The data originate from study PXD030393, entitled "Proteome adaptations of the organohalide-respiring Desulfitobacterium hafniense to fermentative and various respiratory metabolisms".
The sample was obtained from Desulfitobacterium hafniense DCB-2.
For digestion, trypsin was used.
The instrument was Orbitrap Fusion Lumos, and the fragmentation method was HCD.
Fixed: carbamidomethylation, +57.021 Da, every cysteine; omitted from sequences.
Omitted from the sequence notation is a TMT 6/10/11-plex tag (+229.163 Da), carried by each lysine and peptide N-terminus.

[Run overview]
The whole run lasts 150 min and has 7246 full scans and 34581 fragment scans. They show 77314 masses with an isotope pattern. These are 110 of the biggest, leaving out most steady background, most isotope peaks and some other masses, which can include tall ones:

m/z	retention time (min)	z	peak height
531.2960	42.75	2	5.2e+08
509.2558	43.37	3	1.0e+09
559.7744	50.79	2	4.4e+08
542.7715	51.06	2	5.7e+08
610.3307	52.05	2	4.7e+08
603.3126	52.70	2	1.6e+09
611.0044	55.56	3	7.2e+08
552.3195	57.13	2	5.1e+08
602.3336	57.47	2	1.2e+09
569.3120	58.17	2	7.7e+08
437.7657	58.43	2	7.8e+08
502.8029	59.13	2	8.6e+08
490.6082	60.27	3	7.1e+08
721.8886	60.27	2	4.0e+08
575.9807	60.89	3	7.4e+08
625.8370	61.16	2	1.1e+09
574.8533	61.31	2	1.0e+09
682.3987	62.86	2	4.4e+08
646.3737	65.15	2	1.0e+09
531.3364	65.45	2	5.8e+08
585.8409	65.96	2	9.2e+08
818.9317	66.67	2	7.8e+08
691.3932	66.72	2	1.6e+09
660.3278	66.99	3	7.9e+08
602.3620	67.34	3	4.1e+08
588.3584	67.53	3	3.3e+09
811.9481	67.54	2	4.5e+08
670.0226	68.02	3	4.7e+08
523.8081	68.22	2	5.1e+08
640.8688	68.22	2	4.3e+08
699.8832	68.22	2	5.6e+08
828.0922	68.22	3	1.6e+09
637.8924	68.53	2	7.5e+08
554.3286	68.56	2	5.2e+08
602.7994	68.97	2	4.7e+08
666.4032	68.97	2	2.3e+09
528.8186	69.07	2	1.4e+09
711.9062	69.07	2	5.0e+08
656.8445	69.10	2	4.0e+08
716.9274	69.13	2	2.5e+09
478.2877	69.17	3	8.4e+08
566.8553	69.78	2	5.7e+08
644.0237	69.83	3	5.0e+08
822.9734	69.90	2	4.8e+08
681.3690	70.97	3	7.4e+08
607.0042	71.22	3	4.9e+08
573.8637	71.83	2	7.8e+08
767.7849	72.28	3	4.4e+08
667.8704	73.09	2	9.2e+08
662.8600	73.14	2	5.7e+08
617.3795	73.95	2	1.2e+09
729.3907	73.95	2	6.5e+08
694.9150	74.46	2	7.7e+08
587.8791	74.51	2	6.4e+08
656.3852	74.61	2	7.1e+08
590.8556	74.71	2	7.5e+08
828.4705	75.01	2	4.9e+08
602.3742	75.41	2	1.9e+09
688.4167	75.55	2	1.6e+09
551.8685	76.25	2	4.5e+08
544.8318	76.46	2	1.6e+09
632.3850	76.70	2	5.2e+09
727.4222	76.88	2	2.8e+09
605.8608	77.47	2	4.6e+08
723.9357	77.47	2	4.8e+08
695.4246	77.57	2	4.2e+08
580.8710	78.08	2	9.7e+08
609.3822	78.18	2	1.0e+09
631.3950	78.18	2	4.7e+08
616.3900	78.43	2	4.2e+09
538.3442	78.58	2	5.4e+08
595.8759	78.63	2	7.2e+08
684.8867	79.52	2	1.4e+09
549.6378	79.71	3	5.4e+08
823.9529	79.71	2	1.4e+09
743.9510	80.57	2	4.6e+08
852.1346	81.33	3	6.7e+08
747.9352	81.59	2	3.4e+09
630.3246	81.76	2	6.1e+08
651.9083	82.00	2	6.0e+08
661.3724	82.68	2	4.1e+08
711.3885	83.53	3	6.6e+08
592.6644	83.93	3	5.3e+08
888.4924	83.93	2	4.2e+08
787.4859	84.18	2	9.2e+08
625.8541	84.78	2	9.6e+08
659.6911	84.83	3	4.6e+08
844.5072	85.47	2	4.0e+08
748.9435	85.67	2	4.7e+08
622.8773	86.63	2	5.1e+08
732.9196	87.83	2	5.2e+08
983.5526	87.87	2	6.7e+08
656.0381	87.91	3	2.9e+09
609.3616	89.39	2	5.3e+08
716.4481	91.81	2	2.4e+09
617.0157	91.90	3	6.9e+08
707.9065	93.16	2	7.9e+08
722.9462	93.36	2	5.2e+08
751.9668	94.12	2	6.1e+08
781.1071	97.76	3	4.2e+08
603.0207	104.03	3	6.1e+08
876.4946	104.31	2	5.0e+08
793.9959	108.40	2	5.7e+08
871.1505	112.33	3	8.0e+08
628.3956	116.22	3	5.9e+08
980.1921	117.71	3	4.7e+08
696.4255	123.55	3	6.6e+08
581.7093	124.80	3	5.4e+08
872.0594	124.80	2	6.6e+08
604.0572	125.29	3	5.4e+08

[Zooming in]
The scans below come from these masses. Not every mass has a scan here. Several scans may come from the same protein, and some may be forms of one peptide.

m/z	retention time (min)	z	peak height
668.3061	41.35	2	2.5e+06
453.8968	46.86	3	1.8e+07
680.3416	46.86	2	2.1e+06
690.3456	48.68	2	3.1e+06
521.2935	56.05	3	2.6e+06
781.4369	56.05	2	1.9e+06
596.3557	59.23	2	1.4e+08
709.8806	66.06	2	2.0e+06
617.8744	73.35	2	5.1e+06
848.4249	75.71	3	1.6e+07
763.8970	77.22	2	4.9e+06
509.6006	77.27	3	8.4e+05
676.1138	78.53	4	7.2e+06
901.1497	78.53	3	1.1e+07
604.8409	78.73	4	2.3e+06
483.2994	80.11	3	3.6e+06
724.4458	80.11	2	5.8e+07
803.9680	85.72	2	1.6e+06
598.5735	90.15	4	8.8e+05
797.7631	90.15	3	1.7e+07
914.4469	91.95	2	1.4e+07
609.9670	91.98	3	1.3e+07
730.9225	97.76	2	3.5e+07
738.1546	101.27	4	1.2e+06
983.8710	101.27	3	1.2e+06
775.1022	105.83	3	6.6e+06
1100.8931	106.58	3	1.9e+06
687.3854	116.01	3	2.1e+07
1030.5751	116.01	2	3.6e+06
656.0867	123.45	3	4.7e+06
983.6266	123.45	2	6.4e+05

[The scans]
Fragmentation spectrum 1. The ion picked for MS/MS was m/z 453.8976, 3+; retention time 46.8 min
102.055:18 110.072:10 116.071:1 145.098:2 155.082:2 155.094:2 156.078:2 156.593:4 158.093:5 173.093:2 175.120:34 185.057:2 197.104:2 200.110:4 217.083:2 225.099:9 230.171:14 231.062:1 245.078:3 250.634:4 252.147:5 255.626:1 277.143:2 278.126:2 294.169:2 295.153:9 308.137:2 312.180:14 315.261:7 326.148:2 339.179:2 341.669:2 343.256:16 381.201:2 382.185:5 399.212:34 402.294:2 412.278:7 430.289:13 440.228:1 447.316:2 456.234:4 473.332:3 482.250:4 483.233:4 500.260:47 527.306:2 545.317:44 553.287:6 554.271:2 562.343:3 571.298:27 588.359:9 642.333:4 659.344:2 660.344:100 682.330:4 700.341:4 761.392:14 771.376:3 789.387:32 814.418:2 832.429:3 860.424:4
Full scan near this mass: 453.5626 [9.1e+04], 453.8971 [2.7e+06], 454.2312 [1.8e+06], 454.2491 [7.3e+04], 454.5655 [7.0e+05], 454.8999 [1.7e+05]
Assignment: LSDDEATSHR
Match probability: 0.99
Peak assignments: 660.344 -> b4, 500.260 -> y4, 545.317 -> b3, 175.120 -> y1, 399.212 -> y3, 789.387 -> b5, 571.298 -> y5, 102.055 -> imm. E, 343.256 -> b1, 761.392 -> a5, 230.171 -> cleaved tag, 312.180 -> y2, 430.289 -> b2, 110.072 -> imm. H, 295.153 -> y2-NH3, 225.099 -> int(SH), 315.261 -> a1, 412.278 -> b2-H2O, 553.287 -> y5-H2O, 382.185 -> y3-NH3, 158.093 -> y1-NH3, 642.333 -> b4-H2O, 200.110 -> y3++, 250.634 -> y4++, 860.424 -> b6, 483.233 -> y4-NH3, 156.593 -> y2++, 700.341 -> y6, 682.330 -> y6-H2O, 482.250 -> y4-H2O, 245.078 -> int(DE), 771.376 -> b5-H2O, 832.429 -> a6, 173.093 -> int(AT), 326.148 -> int(TSH), 554.271 -> y5-NH3, 381.201 -> y3-H2O, 527.306 -> b3-H2O, 402.294 -> a2, 155.082 -> int(AT-H2O), 197.104 -> int(SH-CO), 308.137 -> int(TSH-H2O), 217.083 -> int(DE-CO), 145.098 -> int(AT-CO), 341.669 -> y6-H2O++, 294.169 -> y2-H2O, 231.062 -> int(DD)

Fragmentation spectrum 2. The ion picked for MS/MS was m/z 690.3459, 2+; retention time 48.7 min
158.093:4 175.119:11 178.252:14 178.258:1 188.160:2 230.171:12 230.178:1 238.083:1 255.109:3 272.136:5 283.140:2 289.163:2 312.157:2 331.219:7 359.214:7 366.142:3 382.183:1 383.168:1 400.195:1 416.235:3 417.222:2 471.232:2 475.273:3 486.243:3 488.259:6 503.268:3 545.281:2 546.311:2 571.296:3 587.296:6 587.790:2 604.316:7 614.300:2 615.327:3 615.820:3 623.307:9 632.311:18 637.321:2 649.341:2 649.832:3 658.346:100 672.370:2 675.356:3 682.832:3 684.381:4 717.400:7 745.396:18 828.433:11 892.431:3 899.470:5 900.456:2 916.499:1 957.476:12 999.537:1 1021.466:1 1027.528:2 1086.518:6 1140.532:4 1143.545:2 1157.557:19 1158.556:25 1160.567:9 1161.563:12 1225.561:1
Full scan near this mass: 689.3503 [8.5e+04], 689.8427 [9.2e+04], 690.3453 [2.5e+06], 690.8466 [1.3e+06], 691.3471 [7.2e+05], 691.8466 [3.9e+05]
Assignment: EGSELM(+15.99)AQNR
Match probability: 0.99
Peak assignments: 658.346 -> parent-CH4SO++, 632.311 -> b4, 745.396 -> b5, 957.476 -> y9-CH4SO, 230.171 -> cleaved tag, 175.119 -> y1, 828.433 -> b6-CH4SO, 717.400 -> a5, 604.316 -> a4, 359.214 -> b1, 331.219 -> a1, 488.259 -> y4, 899.470 -> b7-CH4SO, 272.136 -> y2-NH3, 158.093 -> y1-NH3, 684.381 -> y6-CH4SO, 503.268 -> b3, 416.235 -> b2, 475.273 -> a3, 892.431 -> b6, 571.296 -> y5-CH4SO, 900.456 -> y8-CH4SO, 289.163 -> y2, 1027.528 -> b8-CH4SO, 471.232 -> y4-NH3, 417.222 -> y3, 614.300 -> b4-H2O, 400.195 -> y3-NH3

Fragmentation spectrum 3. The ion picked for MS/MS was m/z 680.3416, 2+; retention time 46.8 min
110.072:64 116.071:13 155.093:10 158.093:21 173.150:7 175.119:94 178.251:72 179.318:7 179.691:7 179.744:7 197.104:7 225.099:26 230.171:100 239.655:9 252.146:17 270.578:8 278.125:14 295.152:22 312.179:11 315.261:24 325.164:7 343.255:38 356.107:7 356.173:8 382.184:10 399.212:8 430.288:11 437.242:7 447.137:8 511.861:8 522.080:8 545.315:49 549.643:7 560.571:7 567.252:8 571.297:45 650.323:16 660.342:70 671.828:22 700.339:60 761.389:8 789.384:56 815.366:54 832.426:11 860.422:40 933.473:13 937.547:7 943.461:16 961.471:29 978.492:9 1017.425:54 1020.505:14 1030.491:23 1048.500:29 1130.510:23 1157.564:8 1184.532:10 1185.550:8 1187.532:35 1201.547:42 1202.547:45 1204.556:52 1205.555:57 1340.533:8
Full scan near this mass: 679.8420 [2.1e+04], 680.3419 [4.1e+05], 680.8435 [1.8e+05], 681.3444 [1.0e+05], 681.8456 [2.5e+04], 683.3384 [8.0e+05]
Same neutral mass as scan 1, in a different charge state and at about the same time. Shared peaks include that scan's b4, b5, b6, y1, y2, y3, y5 and y6.
Assignment: LSDDEATSHR
Match probability: 0.99
Peak assignments: 230.171 -> cleaved tag, 175.119 -> y1, 660.342 -> b4, 110.072 -> imm. H, 700.339 -> y6, 789.384 -> b5, 815.366 -> y7, 1017.425 -> y9, 545.315 -> b3, 571.297 -> y5, 860.422 -> b6, 343.255 -> b1, 961.471 -> b7, 1048.500 -> b8, 225.099 -> int(SH), 315.261 -> a1, 1030.491 -> b8-H2O, 295.152 -> y2-NH3, 671.828 -> parent-NH3++, 158.093 -> y1-NH3, 943.461 -> b7-H2O, 1020.505 -> a8, 933.473 -> a7, 832.426 -> a6, 430.288 -> b2, 312.179 -> y2, 382.184 -> y3-NH3, 447.137 -> int(SDDE), 399.212 -> y3, 761.389 -> a5, 197.104 -> int(SH-CO)

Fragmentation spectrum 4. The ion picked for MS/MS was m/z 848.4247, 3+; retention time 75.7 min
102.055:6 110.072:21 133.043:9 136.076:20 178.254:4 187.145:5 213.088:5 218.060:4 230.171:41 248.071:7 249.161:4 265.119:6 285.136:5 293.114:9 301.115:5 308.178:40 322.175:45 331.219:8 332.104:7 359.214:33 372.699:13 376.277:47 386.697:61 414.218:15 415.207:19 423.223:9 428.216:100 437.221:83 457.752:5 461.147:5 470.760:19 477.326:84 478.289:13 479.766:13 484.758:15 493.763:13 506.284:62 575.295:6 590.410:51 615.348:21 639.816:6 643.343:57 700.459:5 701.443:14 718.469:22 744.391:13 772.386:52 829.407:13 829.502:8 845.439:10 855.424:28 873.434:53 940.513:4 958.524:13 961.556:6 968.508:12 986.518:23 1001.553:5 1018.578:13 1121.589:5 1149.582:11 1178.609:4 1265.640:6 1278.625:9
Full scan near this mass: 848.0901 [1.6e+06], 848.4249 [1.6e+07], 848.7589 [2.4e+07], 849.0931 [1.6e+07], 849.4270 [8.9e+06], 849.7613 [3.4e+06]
Assignment: EFHETIYESCGNEQLTK
Match probability: 0.99
Peak assignments: 428.216 -> b5-H2O++, 477.326 -> y2, 437.221 -> b5++, 506.284 -> b2, 386.697 -> b4++, 643.343 -> b3, 873.434 -> b5, 772.386 -> b4, 590.410 -> y3, 376.277 -> y1, 322.175 -> b3++, 230.171 -> cleaved tag, 359.214 -> b1, 855.424 -> b5-H2O, 986.518 -> b6, 718.469 -> y4, 615.348 -> a3, 110.072 -> imm. H, 136.076 -> imm. Y, 484.758 -> b6-H2O++, 701.443 -> y4-NH3, 478.289 -> a2, 744.391 -> a4, 493.763 -> b6++, 1018.578 -> y7, 958.524 -> a6, 968.508 -> b6-H2O, 1149.582 -> b7, 845.439 -> a5, 1278.625 -> b8, 133.043 -> imm. C(cam), 293.114 -> int(YE), 331.219 -> a1, 829.502 -> y5-H2O, 332.104 -> int(CGN), 248.071 -> int(SC), 102.055 -> imm. E, 575.295 -> b7++, 265.119 -> int(YE-CO), 1265.640 -> y9, 639.816 -> b8++, 961.556 -> y6, 1001.553 -> y7-NH3, 301.115 -> int(GNE), 700.459 -> y4-H2O, 461.147 -> int(CGNE), 1121.589 -> a7, 285.136 -> int(FH), 218.060 -> int(CG), 1178.609 -> y8

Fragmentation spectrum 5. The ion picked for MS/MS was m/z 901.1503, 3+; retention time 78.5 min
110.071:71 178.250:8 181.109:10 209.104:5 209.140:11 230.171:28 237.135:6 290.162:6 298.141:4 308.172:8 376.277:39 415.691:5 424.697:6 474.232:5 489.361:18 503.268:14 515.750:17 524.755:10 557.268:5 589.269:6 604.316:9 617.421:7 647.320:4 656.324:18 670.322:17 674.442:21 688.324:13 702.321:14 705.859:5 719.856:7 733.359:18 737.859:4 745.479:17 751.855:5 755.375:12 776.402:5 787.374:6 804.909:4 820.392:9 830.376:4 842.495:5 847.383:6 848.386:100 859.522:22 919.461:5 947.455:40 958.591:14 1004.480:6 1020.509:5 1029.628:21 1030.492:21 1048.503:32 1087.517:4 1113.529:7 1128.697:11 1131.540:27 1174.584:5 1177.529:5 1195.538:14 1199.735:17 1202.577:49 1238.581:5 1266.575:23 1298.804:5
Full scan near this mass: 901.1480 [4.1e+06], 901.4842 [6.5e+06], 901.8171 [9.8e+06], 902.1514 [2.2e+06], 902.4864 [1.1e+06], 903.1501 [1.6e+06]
Assignment: SGETEDVTM(+15.99)AHVAVAVNAGQIK
Match probability: 0.99
Peak assignments: 848.386 -> b6, 110.071 -> imm. H, 1202.577 -> b10-CH4SO, 947.455 -> b7, 376.277 -> y1, 1048.503 -> b8, 230.171 -> cleaved tag, 1131.540 -> b9-CH4SO, 1266.575 -> b10, 859.522 -> y6, 1030.492 -> b8-H2O, 674.442 -> y4, 1029.628 -> y8, 489.361 -> y2, 733.359 -> b5, 1199.735 -> y10, 745.479 -> y5, 503.268 -> b3, 958.591 -> y7, 702.321 -> b11++, 1195.538 -> b9, 209.140 -> int(HV-CO), 1128.697 -> y9, 181.109 -> int(AH-CO), 604.316 -> b4, 820.392 -> a6, 308.172 -> int(AHV), 617.421 -> y3, 237.135 -> int(HV), 787.374 -> b13++, 919.461 -> a7, 209.104 -> int(AH), 1020.509 -> a8, 751.855 -> b12++, 1177.529 -> b9-H2O, 1298.804 -> y11, 842.495 -> y6-NH3, 1238.581 -> a10, 830.376 -> b6-H2O

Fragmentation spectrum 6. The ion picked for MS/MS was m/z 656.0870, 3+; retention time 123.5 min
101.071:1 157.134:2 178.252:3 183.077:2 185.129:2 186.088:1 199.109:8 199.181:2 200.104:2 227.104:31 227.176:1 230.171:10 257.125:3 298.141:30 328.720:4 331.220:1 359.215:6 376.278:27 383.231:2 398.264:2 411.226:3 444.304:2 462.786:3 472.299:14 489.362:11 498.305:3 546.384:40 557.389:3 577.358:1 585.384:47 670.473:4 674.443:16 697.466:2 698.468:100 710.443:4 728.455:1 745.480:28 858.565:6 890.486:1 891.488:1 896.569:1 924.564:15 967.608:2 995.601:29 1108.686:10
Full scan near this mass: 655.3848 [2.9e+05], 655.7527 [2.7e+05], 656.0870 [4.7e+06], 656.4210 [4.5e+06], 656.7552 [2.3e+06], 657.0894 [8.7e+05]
Assignment: ELLIPEALIAQGLK
Match probability: 0.99
Peak assignments: 698.468 -> b4, 585.384 -> b3, 546.384 -> y3, 227.104 -> int(PE), 298.141 -> int(PEA), 995.601 -> b7, 745.480 -> y5, 376.278 -> y1, 674.443 -> y4, 924.564 -> b6, 472.299 -> b2, 489.362 -> y2, 230.171 -> cleaved tag, 1108.686 -> b8, 199.109 -> int(PE-CO), 359.215 -> b1, 858.565 -> y6, 670.473 -> a4, 411.226 -> int(IPEA), 557.389 -> a3, 257.125 -> int(AQG), 200.104 -> int(AQ), 444.304 -> a2, 157.134 -> int(AL-CO), 967.608 -> a7, 199.181 -> int(LL-CO), 185.129 -> int(AL), 186.088 -> int(QG), 227.176 -> int(LL), 728.455 -> y5-NH3, 577.358 -> y9-H2O++, 331.220 -> a1, 101.071 -> imm. Q, 896.569 -> a6

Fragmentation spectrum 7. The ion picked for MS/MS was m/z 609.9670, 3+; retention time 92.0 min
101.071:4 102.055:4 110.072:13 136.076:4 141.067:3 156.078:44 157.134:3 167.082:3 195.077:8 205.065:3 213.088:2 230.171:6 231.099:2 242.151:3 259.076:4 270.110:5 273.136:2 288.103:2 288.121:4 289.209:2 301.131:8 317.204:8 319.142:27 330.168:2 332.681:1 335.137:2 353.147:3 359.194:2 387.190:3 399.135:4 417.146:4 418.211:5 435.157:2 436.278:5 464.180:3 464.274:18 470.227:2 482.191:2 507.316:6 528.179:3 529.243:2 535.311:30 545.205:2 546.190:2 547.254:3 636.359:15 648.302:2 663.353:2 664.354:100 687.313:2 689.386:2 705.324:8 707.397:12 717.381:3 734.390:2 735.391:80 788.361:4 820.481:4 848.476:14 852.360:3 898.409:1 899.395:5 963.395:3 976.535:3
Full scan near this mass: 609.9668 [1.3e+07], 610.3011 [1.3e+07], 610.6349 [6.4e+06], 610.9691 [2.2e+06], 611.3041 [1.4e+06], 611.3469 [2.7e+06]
Assignment: SFAEALQM(+15.99)GTEVYH
Match probability: 0.99
Peak assignments: 664.354 -> b4, 735.391 -> b5, 156.078 -> y1, 535.311 -> b3, 319.142 -> y2, 464.274 -> b2, 636.359 -> a4, 848.476 -> b6, 110.072 -> imm. H, 707.397 -> a5, 705.324 -> y6, 301.131 -> y2-H2O, 317.204 -> b1, 507.316 -> a3, 230.171 -> cleaved tag, 270.110 -> int(GTE-H2O), 418.211 -> y3, 436.278 -> a2, 101.071 -> imm. Q, 788.361 -> y7-CH4SO, 102.055 -> imm. E, 288.121 -> int(GTE), 820.481 -> a6, 136.076 -> imm. Y, 852.360 -> y7, 205.065 -> int(M(+15.99)G), 976.535 -> b7, 387.190 -> int(GTEV), 547.254 -> y4, 242.151 -> int(LQ), 963.395 -> y8-NH3, 717.381 -> b5-H2O, 687.313 -> y6-H2O, 231.099 -> int(TE), 435.157 -> int(M(+15.99)GTE), 529.243 -> y4-H2O, 648.302 -> y5, 289.209 -> a1, 213.088 -> int(TE-H2O), 330.168 -> int(TEV)

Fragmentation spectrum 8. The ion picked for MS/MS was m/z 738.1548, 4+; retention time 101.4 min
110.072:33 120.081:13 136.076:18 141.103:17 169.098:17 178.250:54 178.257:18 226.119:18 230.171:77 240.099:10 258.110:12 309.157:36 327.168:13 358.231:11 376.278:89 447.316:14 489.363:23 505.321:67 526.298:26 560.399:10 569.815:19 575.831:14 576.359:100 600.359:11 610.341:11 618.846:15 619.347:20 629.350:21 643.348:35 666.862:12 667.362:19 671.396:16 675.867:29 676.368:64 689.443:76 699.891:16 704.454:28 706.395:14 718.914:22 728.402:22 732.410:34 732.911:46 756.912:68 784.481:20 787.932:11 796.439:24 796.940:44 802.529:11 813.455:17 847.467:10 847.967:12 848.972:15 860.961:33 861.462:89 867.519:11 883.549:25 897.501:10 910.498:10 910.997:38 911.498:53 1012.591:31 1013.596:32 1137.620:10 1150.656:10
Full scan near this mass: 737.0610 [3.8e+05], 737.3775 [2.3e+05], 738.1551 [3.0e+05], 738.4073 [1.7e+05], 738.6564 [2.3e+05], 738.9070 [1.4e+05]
Assignment: KADYDSFIGGLAEEQYSQIK
Match probability: 0.99
Peak assignments: 376.278 -> y1, 230.171 -> cleaved tag, 756.912 -> b10++, 643.348 -> b7++, 704.454 -> y4, 526.298 -> b5++, 489.363 -> y2, 728.402 -> b9++, 569.815 -> b6++, 136.076 -> imm. Y, 813.455 -> b11++, 699.891 -> b8++, 848.972 -> b12++, 120.081 -> imm. F, 867.519 -> y5
Likely co-fragmented peptide: QIEALVEHSNIQEVPAGTIIAEK [z=4] - 505.321 -> y2, 576.359 -> y3, 600.359 -> b3, 671.396 -> b4, 689.443 -> y4, 784.481 -> b5, 802.529 -> y5, 883.549 -> b6, 1012.591 -> b7

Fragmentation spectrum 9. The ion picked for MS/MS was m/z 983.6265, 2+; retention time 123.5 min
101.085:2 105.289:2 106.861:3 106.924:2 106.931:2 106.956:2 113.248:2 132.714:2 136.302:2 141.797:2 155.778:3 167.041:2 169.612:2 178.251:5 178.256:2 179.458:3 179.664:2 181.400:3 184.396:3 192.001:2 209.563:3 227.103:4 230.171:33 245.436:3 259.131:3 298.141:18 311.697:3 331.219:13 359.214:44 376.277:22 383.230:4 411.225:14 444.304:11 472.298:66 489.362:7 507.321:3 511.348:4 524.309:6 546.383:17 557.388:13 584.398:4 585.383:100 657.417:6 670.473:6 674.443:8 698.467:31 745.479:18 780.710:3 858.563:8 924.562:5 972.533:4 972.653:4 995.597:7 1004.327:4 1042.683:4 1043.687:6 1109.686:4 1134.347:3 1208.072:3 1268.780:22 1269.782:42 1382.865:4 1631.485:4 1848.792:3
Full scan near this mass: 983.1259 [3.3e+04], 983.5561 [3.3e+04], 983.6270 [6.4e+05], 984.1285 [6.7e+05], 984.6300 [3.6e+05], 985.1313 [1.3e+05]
Same neutral mass as scan 6, in a different charge state and at about the same time. Recurring here: scan 6's b6, b7, y1, y2, y3, y4, y5 and y6.
Assignment: ELLIPEALIAQGLK
Match probability: 0.99
Peak assignments: 585.383 -> b3, 472.298 -> b2, 359.214 -> b1, 230.171 -> cleaved tag, 698.467 -> b4, 1268.780 -> y10, 376.277 -> y1, 745.479 -> y5, 298.141 -> int(PEA), 546.383 -> y3, 411.225 -> int(IPEA), 557.388 -> a3, 331.219 -> a1, 444.304 -> a2, 674.443 -> y4, 858.563 -> y6, 995.597 -> b7, 489.362 -> y2, 524.309 -> int(PEALI), 670.473 -> a4, 657.417 -> y4-NH3, 924.562 -> b6, 227.103 -> int(PE), 1042.683 -> y8

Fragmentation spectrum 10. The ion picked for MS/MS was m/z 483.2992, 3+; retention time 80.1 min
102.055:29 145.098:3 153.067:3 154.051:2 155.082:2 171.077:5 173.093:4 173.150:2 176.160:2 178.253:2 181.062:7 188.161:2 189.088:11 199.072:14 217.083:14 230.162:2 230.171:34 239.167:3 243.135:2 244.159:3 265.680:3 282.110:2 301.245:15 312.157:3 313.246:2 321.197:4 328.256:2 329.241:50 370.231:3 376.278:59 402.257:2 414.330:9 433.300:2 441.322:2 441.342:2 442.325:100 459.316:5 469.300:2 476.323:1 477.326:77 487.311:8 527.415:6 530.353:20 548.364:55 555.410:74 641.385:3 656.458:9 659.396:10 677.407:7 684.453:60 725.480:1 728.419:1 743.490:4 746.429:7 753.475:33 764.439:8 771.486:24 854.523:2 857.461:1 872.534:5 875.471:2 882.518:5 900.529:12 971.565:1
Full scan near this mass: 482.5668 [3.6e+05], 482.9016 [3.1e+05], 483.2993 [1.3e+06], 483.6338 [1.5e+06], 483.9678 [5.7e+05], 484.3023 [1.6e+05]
Assignment: VILESEATK
Match probability: 0.99
Peak assignments: 442.325 -> b2, 477.326 -> y2, 555.410 -> b3, 684.453 -> b4, 376.278 -> y1, 548.364 -> y3, 329.241 -> b1, 230.171 -> cleaved tag, 753.475 -> b5-H2O, 102.055 -> imm. E, 771.486 -> b5, 530.353 -> y3-H2O, 301.245 -> a1, 199.072 -> int(ES-H2O), 217.083 -> int(ES), 900.529 -> b6, 189.088 -> int(ES-CO), 659.396 -> y4-H2O, 656.458 -> a4, 414.330 -> a2, 764.439 -> y5, 677.407 -> y4, 746.429 -> y5-H2O, 527.415 -> a3, 872.534 -> a6, 882.518 -> b6-H2O, 459.316 -> y2-H2O, 743.490 -> a5, 173.093 -> int(AT), 265.680 -> y3-H2O++, 239.167 -> y2++, 145.098 -> int(AT-CO), 230.162 -> y2-H2O++, 155.082 -> int(AT-H2O), 243.135 -> int(LE), 875.471 -> y6-H2O, 971.565 -> b7

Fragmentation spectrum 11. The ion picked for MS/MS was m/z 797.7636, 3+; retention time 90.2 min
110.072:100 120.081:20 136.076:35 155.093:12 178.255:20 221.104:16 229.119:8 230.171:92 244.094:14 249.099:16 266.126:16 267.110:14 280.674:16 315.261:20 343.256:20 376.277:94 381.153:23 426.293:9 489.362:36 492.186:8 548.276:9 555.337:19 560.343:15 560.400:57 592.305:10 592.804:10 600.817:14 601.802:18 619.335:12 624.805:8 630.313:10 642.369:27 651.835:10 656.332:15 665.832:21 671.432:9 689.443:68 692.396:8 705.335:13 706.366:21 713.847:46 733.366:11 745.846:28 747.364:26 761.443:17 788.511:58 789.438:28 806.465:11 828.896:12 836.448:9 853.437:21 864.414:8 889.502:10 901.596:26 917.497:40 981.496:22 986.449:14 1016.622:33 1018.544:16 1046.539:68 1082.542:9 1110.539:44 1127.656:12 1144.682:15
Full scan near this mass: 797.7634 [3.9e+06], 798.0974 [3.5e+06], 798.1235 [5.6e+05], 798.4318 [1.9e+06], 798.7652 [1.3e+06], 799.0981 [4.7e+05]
Assignment: LM(+15.99)ESFQEHQDIVEAIK
Match probability: 0.99
Peak assignments: 110.072 -> imm. H, 376.277 -> y1, 230.171 -> cleaved tag, 689.443 -> y4, 1046.539 -> b7-CH4SO, 788.511 -> y5, 560.400 -> y3, 1110.539 -> b7, 917.497 -> b6-CH4SO, 489.362 -> y2, 1016.622 -> y7, 745.846 -> b10++, 789.438 -> b5-CH4SO, 642.369 -> b4-CH4SO, 901.596 -> y6, 381.153 -> int(HQD), 981.496 -> b6, 706.366 -> b4, 853.437 -> b5, 120.081 -> imm. F, 343.256 -> b1, 315.261 -> a1, 555.337 -> b3-CH4SO, 249.099 -> int(EH-H2O), 266.126 -> int(HQ), 1144.682 -> y8, 244.094 -> int(QD), 267.110 -> int(EH), 619.335 -> b3, 1127.656 -> y8-NH3, 1082.542 -> a7, 426.293 -> b2-CH4SO, 671.432 -> y4-H2O, 229.119 -> int(DI)

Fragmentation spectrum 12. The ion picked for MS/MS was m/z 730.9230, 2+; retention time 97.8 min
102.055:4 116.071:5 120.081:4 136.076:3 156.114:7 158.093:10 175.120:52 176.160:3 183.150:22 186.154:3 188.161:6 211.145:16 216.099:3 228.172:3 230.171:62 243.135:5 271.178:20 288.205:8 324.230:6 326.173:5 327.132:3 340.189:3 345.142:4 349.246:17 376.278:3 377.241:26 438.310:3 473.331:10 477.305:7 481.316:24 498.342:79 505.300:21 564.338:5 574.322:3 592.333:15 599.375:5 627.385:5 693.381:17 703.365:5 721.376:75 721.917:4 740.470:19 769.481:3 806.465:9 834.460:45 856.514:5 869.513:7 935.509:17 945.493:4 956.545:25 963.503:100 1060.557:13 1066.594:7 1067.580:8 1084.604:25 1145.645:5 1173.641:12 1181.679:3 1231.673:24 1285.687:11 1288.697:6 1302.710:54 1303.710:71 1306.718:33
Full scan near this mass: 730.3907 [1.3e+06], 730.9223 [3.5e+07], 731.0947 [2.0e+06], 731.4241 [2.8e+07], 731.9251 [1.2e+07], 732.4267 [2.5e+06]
Assignment: FQSELEPILR
Match probability: 0.99
Peak assignments: 963.503 -> b6, 498.342 -> y4, 721.376 -> b4, 230.171 -> cleaved tag, 175.120 -> y1, 834.460 -> b5, 377.241 -> b1, 1084.604 -> y9, 956.545 -> y8, 481.316 -> y4-NH3, 183.150 -> int(PI-CO), 505.300 -> b2, 271.178 -> y2-NH3, 740.470 -> y6, 935.509 -> a6, 349.246 -> a1, 693.381 -> a4, 211.145 -> int(PI), 592.333 -> b3, 1060.557 -> b7, 1173.641 -> b8, 158.093 -> y1-NH3, 806.465 -> a5, 288.205 -> y2, 1067.580 -> y9-NH3, 1066.594 -> y9-H2O, 477.305 -> a2, 869.513 -> y7, 324.230 -> int(PIL), 627.385 -> y5, 564.338 -> a3, 243.135 -> int(EL), 1145.645 -> a8, 703.365 -> b4-H2O, 102.055 -> imm. E, 721.917 -> parent-H2O++, 945.493 -> b6-H2O, 120.081 -> imm. F, 345.142 -> int(QSE), 574.322 -> b3-H2O, 327.132 -> int(QSE-H2O), 216.099 -> int(QS), 340.189 -> int(LEP)

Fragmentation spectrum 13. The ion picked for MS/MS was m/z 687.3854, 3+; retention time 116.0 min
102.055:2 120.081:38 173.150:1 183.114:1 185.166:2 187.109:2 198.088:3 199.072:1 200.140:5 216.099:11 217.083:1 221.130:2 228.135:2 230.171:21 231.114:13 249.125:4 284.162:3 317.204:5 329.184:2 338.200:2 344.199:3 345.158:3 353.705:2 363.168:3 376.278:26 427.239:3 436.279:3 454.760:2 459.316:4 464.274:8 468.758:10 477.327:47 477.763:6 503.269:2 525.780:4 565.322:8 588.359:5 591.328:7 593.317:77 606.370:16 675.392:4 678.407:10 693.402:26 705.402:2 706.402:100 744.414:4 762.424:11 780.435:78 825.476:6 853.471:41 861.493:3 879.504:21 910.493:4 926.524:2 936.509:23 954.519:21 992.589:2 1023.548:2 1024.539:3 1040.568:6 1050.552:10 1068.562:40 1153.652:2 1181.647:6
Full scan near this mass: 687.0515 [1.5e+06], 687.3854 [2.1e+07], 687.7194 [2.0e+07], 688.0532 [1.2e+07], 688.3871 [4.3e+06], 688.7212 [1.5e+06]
Assignment: SFEIFTNLVSSETK
Match probability: 0.99
Peak assignments: 706.402 -> b4, 780.435 -> y5, 593.317 -> b3, 477.327 -> y2, 853.471 -> b5, 1068.562 -> b7, 120.081 -> imm. F, 693.402 -> y4, 376.278 -> y1, 936.509 -> b6-H2O, 230.171 -> cleaved tag, 954.519 -> b6, 879.504 -> y6, 606.370 -> y3, 231.114 -> int(FT-H2O), 216.099 -> int(TN), 762.424 -> y5-H2O, 678.407 -> a4, 1050.552 -> b7-H2O, 565.322 -> a3, 464.274 -> b2, 1181.647 -> b8, 825.476 -> a5, 1040.568 -> a7, 317.204 -> b1, 200.140 -> int(NL-CO), 588.359 -> y3-H2O, 459.316 -> y2-H2O, 249.125 -> int(FT), 675.392 -> y4-H2O, 363.168 -> int(FTN), 861.493 -> y6-H2O, 345.158 -> int(FTN-H2O), 436.279 -> a2, 198.088 -> int(TN-H2O), 926.524 -> a6, 228.135 -> int(NL), 992.589 -> y7, 329.184 -> int(TNL), 187.109 -> int(VS), 1153.652 -> a8, 221.130 -> int(FT-CO), 102.055 -> imm. E, 338.200 -> y4-H2O++, 199.072 -> int(SE-H2O), 217.083 -> int(SE)

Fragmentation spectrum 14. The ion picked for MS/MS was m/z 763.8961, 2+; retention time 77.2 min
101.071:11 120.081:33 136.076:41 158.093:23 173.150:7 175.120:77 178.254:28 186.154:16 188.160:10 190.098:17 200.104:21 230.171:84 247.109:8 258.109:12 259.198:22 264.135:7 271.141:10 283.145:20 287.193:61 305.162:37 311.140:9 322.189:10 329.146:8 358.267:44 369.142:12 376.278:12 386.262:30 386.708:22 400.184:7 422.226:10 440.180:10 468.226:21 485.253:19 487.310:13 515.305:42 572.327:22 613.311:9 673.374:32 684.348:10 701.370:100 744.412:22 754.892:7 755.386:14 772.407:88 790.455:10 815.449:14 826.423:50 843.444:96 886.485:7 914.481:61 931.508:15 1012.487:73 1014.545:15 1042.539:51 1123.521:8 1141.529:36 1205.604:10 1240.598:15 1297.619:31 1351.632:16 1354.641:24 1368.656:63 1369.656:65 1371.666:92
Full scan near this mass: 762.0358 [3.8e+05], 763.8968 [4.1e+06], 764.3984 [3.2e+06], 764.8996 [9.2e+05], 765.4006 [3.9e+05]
Assignment: GVEGEAAAQYFR
Match probability: 0.99
Peak assignments: 701.370 -> b5, 843.444 -> b7, 772.407 -> b6, 230.171 -> cleaved tag, 175.120 -> y1, 1012.487 -> y9, 287.193 -> b1, 914.481 -> b8, 1042.539 -> b9, 826.423 -> y7, 358.267 -> a2, 515.305 -> b3, 136.076 -> imm. Y, 305.162 -> y2-NH3, 1141.529 -> y10, 120.081 -> imm. F, 673.374 -> a5, 386.262 -> b2, 158.093 -> y1-NH3, 572.327 -> b4, 259.198 -> a1, 744.412 -> a6, 200.104 -> int(AQ), 468.226 -> y3-NH3, 283.145 -> int(YF-CO), 485.253 -> y3, 1240.598 -> y11, 1014.545 -> a9, 755.386 -> y6, 815.449 -> a7, 487.310 -> a3, 258.109 -> int(GEA), 101.071 -> imm. Q, 1205.604 -> b10, 271.141 -> int(AAQ), 322.189 -> y2, 684.348 -> y5, 311.140 -> int(YF), 613.311 -> y4, 329.146 -> int(GEAA), 1123.521 -> y10-H2O, 886.485 -> a8, 754.892 -> parent-H2O++

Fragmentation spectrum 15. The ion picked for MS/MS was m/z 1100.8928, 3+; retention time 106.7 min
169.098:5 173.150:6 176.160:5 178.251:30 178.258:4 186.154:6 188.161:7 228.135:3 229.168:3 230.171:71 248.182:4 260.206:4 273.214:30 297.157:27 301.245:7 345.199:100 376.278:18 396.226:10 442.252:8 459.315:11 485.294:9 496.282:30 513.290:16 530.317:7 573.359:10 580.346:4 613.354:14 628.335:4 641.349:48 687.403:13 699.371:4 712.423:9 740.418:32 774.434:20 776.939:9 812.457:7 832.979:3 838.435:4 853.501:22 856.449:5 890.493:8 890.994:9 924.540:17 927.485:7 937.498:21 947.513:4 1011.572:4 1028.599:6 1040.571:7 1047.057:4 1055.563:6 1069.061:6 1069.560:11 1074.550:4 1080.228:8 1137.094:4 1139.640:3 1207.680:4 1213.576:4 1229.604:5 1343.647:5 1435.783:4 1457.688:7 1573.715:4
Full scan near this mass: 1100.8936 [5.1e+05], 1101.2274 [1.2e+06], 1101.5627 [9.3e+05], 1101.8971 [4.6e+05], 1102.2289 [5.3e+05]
Assignment: no peptide assigned

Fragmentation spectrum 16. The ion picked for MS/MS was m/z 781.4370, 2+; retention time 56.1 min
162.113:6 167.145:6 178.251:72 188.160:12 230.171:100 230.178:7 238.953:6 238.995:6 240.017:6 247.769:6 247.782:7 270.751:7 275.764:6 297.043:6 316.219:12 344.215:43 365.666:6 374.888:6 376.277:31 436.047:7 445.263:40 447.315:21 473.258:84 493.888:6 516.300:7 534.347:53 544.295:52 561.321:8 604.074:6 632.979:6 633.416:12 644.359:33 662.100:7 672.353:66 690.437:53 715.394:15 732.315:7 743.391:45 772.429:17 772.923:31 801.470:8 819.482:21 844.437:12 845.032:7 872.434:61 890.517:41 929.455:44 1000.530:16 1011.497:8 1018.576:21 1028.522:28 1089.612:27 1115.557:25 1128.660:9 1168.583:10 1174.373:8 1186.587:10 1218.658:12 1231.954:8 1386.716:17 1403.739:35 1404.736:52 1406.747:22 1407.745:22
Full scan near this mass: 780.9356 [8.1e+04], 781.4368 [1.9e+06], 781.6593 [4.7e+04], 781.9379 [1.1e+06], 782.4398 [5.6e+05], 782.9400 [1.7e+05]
Assignment: NEAQAEGVSAK
Match probability: 0.99
Peak assignments: 230.171 -> cleaved tag, 473.258 -> b2, 672.353 -> b4, 872.434 -> b6, 534.347 -> y3, 690.437 -> y5, 544.295 -> b3, 743.391 -> b5, 929.455 -> b7, 344.215 -> b1, 890.517 -> y7, 445.263 -> a2, 644.359 -> a4, 772.923 -> parent-NH3++, 376.277 -> y1, 1028.522 -> b8, 1089.612 -> y9, 1115.557 -> b9, 1018.576 -> y8, 447.315 -> y2, 819.482 -> y6, 772.429 -> parent-H2O++, 1000.530 -> a8, 715.394 -> a5, 1218.658 -> y10, 316.219 -> a1, 633.416 -> y4, 844.437 -> a6, 1168.583 -> b10-H2O, 1186.587 -> b10, 801.470 -> y6-H2O, 1011.497 -> b8-NH3, 516.300 -> a3

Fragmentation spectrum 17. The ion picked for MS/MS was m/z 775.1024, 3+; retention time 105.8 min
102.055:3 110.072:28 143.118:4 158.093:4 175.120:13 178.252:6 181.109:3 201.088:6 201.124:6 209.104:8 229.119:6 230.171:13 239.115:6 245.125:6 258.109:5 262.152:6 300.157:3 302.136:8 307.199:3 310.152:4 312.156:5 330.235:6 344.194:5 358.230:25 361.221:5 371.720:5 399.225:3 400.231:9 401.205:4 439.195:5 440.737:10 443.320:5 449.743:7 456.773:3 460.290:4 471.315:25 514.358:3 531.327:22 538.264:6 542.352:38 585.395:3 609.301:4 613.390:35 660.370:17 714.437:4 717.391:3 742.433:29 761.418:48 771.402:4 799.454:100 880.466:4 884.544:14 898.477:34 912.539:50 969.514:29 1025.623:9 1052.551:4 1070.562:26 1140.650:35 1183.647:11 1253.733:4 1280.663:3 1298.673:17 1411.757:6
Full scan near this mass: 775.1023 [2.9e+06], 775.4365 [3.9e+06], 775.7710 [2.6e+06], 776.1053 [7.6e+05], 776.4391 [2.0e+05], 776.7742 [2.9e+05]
Assignment: QLAAEGLIDLTAHTEAVVSR
Match probability: 0.99
Peak assignments: 799.454 -> b6, 912.539 -> b7, 761.418 -> y7, 542.352 -> b3, 1140.650 -> b9, 613.390 -> b4, 898.477 -> y8, 969.514 -> y9, 742.433 -> b5, 110.072 -> imm. H, 1070.562 -> y10, 471.315 -> b2, 358.230 -> b1, 531.327 -> y5, 660.370 -> y6, 1298.673 -> y12, 884.544 -> a7, 230.171 -> cleaved tag, 175.120 -> y1, 1183.647 -> y11, 440.737 -> y8-H2O++, 1025.623 -> b8, 209.104 -> int(AH), 302.136 -> int(TEA), 449.743 -> y8++, 229.119 -> int(ID), 201.088 -> int(AE), 201.124 -> int(ID-CO), 330.235 -> a1, 262.152 -> y2, 239.115 -> int(HT), 1411.757 -> y13, 245.125 -> y2-NH3, 361.221 -> y3, 258.109 -> int(AEG), 439.195 -> int(AHTE), 344.194 -> y3-NH3, 443.320 -> a2, 460.290 -> y4, 158.093 -> y1-NH3, 1253.733 -> b10, 714.437 -> a5, 1052.551 -> y10-H2O, 401.205 -> int(DLTA), 880.466 -> y8-H2O, 310.152 -> int(TAH), 102.055 -> imm. E, 181.109 -> int(AH-CO), 585.395 -> a4, 1280.663 -> y12-H2O, 399.225 -> int(GLID), 300.157 -> int(EGL), 514.358 -> a3

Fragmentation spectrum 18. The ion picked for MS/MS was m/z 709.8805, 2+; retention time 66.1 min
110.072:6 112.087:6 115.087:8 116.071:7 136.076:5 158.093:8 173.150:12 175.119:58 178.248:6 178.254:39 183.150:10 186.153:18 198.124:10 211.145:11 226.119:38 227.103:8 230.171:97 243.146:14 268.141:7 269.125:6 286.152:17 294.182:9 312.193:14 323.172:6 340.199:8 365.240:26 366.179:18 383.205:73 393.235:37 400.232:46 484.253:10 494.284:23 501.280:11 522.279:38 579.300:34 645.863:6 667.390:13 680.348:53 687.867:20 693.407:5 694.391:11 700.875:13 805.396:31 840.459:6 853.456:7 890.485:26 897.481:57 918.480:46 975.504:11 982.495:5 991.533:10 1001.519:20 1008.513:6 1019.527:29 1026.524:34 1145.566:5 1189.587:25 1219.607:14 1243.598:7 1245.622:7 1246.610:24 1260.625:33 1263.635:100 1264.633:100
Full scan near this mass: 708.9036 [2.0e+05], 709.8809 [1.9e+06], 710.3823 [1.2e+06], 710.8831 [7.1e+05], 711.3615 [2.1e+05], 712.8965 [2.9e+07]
Assignment: YEGEPLTPQR
Match probability: 0.99
Peak assignments: 230.171 -> cleaved tag, 383.205 -> y3-NH3, 175.119 -> y1, 897.481 -> y8, 400.232 -> y3, 918.480 -> b6, 522.279 -> b2, 226.119 -> int(PQ), 393.235 -> b1, 579.300 -> b3, 1026.524 -> y9, 805.396 -> b5, 1019.527 -> b7, 365.240 -> a1, 890.485 -> a6, 494.284 -> a2, 1001.519 -> b7-H2O, 286.152 -> y2-NH3, 312.193 -> int(PLT), 700.875 -> parent-H2O++, 501.280 -> y4, 211.145 -> int(PL), 694.391 -> y6-NH3, 991.533 -> a7, 484.253 -> y4-NH3, 198.124 -> int(PQ-CO), 183.150 -> int(PL-CO), 294.182 -> int(PLT-H2O), 227.103 -> int(EP), 158.093 -> y1-NH3, 112.087 -> imm. R-NH3, 840.459 -> y7, 1008.513 -> y9-H2O, 136.076 -> imm. Y, 693.407 -> y6-H2O

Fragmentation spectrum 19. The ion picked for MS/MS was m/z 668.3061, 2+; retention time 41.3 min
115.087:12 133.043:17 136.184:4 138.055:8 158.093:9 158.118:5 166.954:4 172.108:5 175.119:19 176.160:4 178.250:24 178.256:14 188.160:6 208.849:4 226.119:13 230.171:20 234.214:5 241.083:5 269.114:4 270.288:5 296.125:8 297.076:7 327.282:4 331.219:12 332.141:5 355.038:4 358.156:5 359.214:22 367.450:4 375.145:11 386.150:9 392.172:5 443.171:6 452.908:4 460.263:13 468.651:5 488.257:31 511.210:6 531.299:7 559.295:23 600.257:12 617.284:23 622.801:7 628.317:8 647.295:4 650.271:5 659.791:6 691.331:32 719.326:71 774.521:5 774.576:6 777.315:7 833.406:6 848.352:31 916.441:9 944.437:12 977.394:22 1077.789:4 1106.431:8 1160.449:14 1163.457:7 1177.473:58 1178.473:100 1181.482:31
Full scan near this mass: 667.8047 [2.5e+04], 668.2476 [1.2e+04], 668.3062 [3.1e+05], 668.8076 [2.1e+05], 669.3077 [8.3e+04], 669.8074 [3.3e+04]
Assignment: EEACPQCGR
Match probability: 0.99
Peak assignments: 719.326 -> b4, 691.331 -> a4, 848.352 -> y7, 488.257 -> b2, 559.295 -> b3, 617.284 -> y5, 977.394 -> y8, 359.214 -> b1, 230.171 -> cleaved tag, 175.119 -> y1, 133.043 -> imm. C(cam), 460.263 -> a2, 331.219 -> a1, 944.437 -> b6, 600.257 -> y5-NH3, 375.145 -> y3-NH3, 158.093 -> y1-NH3, 386.150 -> int(CPQ), 916.441 -> a6, 777.315 -> y6, 531.299 -> a3, 659.791 -> parent-NH3++, 443.171 -> int(PQCG), 392.172 -> y3

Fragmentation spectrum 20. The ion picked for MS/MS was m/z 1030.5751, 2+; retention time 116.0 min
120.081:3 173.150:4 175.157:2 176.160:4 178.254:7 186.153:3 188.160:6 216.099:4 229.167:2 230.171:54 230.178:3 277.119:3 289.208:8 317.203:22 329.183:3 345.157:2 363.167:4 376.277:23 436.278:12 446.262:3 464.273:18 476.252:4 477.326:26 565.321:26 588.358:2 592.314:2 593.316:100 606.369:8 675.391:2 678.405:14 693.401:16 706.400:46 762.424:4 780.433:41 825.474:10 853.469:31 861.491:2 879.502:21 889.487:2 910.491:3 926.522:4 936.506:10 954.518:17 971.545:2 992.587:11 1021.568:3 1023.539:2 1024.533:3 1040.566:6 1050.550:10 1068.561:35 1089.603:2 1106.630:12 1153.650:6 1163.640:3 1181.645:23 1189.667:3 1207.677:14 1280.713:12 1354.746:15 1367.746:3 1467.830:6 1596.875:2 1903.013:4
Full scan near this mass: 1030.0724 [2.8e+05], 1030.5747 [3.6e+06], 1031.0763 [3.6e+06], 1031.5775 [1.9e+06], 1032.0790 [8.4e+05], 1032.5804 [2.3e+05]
Same neutral mass as scan 13, in a different charge state and at about the same time. Shared peaks include that scan's b8, y1, y2, y3, y4, y5, y6 and y7.
Assignment: SFEIFTNLVSSETK
Match probability: 0.99
Peak assignments: 593.316 -> b3, 230.171 -> cleaved tag, 706.400 -> b4, 780.433 -> y5, 1068.561 -> b7, 853.469 -> b5, 477.326 -> y2, 565.321 -> a3, 1181.645 -> b8, 376.277 -> y1, 317.203 -> b1, 879.502 -> y6, 464.273 -> b2, 954.518 -> b6, 693.401 -> y4, 1354.746 -> y10, 678.405 -> a4, 1207.677 -> y9, 1106.630 -> y8, 1280.713 -> b9, 436.278 -> a2, 992.587 -> y7, 1050.550 -> b7-H2O, 825.474 -> a5, 936.506 -> b6-H2O, 289.208 -> a1, 606.369 -> y3, 1040.566 -> a7, 1467.830 -> y11, 1153.650 -> a8, 762.424 -> y5-H2O, 926.522 -> a6, 216.099 -> int(TN), 476.252 -> int(IFTN), 363.167 -> int(FTN), 1021.568 -> parent-H2O++, 1163.640 -> b8-H2O, 120.081 -> imm. F, 446.262 -> b2-H2O, 1367.746 -> b10, 329.183 -> int(TNL), 1189.667 -> y9-H2O, 277.119 -> int(FE), 588.358 -> y3-H2O, 1089.603 -> y8-NH3, 861.491 -> y6-H2O, 1596.875 -> y12, 345.157 -> int(FTN-H2O), 675.391 -> y4-H2O

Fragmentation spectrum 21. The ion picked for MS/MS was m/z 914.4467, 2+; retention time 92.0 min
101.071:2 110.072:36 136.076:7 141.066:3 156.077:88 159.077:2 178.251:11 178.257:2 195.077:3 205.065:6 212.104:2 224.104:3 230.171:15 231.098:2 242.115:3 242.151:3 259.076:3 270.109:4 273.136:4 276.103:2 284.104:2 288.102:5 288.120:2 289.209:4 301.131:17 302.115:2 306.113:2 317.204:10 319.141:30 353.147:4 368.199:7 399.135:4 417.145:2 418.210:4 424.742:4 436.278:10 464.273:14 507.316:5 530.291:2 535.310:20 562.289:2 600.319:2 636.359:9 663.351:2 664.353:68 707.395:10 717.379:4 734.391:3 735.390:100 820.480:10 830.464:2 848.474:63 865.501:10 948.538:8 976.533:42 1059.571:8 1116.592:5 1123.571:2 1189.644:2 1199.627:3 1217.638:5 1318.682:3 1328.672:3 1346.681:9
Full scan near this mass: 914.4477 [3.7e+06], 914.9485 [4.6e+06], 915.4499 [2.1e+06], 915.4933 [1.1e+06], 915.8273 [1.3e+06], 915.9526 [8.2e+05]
The same neutral mass as scan 7, in a different charge state and at about the same time. The peaks in common include that scan's b3, b4, b5, b6, b7, y1, y2 and y3.
Assignment: SFAEALQM(+15.99)GTEVYH
Match probability: 0.99
Peak assignments: 735.390 -> b5, 156.077 -> y1, 664.353 -> b4, 848.474 -> b6, 976.533 -> b7, 110.072 -> imm. H, 319.141 -> y2, 535.310 -> b3, 301.131 -> y2-H2O, 230.171 -> cleaved tag, 464.273 -> b2, 820.480 -> a6, 317.204 -> b1, 707.395 -> a5, 436.278 -> a2, 636.359 -> a4, 1346.681 -> b11-CH4SO, 1059.571 -> b8-CH4SO, 948.538 -> a7, 136.076 -> imm. Y, 205.065 -> int(M(+15.99)G), 288.102 -> int(M(+15.99)GT-H2O), 507.316 -> a3, 1116.592 -> b9-CH4SO, 1217.638 -> b10-CH4SO, 289.209 -> a1, 717.379 -> b5-H2O, 270.109 -> int(GTE-H2O), 418.210 -> y3, 141.066 -> int(GT-H2O), 242.151 -> int(LQ), 288.120 -> int(GTE), 276.103 -> int(QM(+15.99)), 830.464 -> b6-H2O, 159.077 -> int(GT), 231.098 -> int(TE), 101.071 -> imm. Q, 1123.571 -> b8, 306.113 -> int(M(+15.99)GT)

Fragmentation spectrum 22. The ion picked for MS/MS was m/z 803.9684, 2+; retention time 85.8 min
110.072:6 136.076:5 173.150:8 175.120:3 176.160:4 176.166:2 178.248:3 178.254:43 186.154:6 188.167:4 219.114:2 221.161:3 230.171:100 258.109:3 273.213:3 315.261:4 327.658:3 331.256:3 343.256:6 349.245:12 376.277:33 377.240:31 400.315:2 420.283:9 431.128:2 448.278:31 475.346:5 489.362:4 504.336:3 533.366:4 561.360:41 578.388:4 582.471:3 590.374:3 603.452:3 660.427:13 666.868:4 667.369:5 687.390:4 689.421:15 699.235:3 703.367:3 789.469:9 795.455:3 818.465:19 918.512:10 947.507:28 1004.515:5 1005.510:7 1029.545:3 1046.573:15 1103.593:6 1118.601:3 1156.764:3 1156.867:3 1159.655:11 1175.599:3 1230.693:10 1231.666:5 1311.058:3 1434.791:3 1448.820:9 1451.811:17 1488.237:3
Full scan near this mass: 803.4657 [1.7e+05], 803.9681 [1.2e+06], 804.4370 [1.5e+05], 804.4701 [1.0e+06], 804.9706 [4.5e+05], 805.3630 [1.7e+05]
Assignment: FALQEEVGQK
Match probability: 0.99
Peak assignments: 230.171 -> cleaved tag, 561.360 -> b3, 376.277 -> y1, 377.240 -> b1, 448.278 -> b2, 947.507 -> b6, 818.465 -> b5, 689.421 -> b4, 1046.573 -> b7, 660.427 -> y4, 349.245 -> a1, 1159.655 -> y8, 1230.693 -> y9, 918.512 -> y6, 789.469 -> y5, 420.283 -> a2, 1103.593 -> b8, 1231.666 -> b9, 533.366 -> a3, 504.336 -> y2, 1029.545 -> b7-NH3, 795.455 -> parent-NH3++, 258.109 -> int(QE)

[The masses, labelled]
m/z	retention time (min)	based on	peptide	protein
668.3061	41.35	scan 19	EEACPQCGR	UvrB/UvrC protein (B8G1T1)
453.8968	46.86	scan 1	LSDDEATSHR	cas1
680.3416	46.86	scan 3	LSDDEATSHR	cas1
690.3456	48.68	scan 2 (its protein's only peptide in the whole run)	EGSELM(+15.99)AQNR	DSY3705 (rests on one peptide)
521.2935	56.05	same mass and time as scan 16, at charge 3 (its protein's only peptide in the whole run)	NEAQAEGVSAK	Uncharacterized protein (B8FZV9) (rests on one peptide)
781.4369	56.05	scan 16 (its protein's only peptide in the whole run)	NEAQAEGVSAK	Uncharacterized protein (B8FZV9) (rests on one peptide)
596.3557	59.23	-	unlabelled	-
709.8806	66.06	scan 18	YEGEPLTPQR	Nickel import system ATP-binding protein NikD (B8G213)
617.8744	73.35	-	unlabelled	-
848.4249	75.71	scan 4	EFHETIYESCGNEQLTK	Transcriptional regulator, GntR family (B8FRU3)
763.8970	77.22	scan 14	GVEGEAAAQYFR	cas1
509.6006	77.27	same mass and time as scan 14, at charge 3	GVEGEAAAQYFR	cas1
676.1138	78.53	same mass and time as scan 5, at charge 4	SGETEDVTM(+15.99)AHVAVAVNAGQIK	eno2
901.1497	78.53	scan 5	SGETEDVTM(+15.99)AHVAVAVNAGQIK	eno2
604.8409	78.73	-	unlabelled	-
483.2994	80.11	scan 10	VILESEATK	Transcriptional regulator, GntR family (B8FRU3)
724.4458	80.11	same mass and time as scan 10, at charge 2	VILESEATK	Transcriptional regulator, GntR family (B8FRU3)
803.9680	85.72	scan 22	FALQEEVGQK	Nickel import system ATP-binding protein NikD (B8G213)
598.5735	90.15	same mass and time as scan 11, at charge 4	LM(+15.99)ESFQEHQDIVEAIK	Transcriptional regulator, GntR family (B8FRU3)
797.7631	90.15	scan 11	LM(+15.99)ESFQEHQDIVEAIK	Transcriptional regulator, GntR family (B8FRU3)
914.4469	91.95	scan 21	SFAEALQM(+15.99)GTEVYH	eno2
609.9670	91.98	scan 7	SFAEALQM(+15.99)GTEVYH	eno2
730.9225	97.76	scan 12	FQSELEPILR	UvrB/UvrC protein (B8G1T1)
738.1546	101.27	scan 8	KADYDSFIGGLAEEQYSQIK	Prokaryotic membrane lipoprotein lipid attachment site profile (B8FYR9)
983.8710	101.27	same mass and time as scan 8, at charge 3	KADYDSFIGGLAEEQYSQIK	Prokaryotic membrane lipoprotein lipid attachment site profile (B8FYR9)
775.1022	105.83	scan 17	QLAAEGLIDLTAHTEAVVSR	Transcriptional regulator, GntR family (B8FRU3)
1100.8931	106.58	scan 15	unlabelled	-
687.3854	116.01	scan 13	SFEIFTNLVSSETK	Prokaryotic membrane lipoprotein lipid attachment site profile (B8FYR9)
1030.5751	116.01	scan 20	SFEIFTNLVSSETK	Prokaryotic membrane lipoprotein lipid attachment site profile (B8FYR9)
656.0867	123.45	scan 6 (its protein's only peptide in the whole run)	ELLIPEALIAQGLK	GCN5-related N-acetyltransferase (B8FTH8) (rests on one peptide)
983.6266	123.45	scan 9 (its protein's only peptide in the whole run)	ELLIPEALIAQGLK	GCN5-related N-acetyltransferase (B8FTH8) (rests on one peptide)

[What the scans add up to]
- Scans 1, 3 and 14: 2 peptides of CRISPR-associated endonuclease Cas1 (cas1, B8FSL1). These scans cover residues 97-106 and 164-175 of its 343 residues.
- Scans 4, 10, 11 and 17: 4 peptides of Transcriptional regulator, GntR family (Dhaf_2044, B8FRU3). These scans cover residues 58-77, 91-99, 138-154 and 177-192 of its 221 residues.
- Scans 5, 7 and 21: 2 peptides of Enolase 2 (eno2, Q24MW5). These scans cover residues 174-187 and 367-388 of its 425 residues.
- Scans 8, 13 and 20: 2 peptides of Prokaryotic membrane lipoprotein lipid attachment site profile (Dhaf_2969, B8FYR9). These scans cover residues 142-155 and 260-279 of its 330 residues.
- Scans 12 and 19: 2 peptides of UvrB/UvrC protein (Dhaf_0387, B8G1T1). These scans cover residues 67-75 and 95-104 of its 165 residues.
- Scans 18 and 22: 2 peptides of Nickel import system ATP-binding protein NikD (Dhaf_1274, B8G213). These scans cover residues 74-83 and 129-138 of its 303 residues.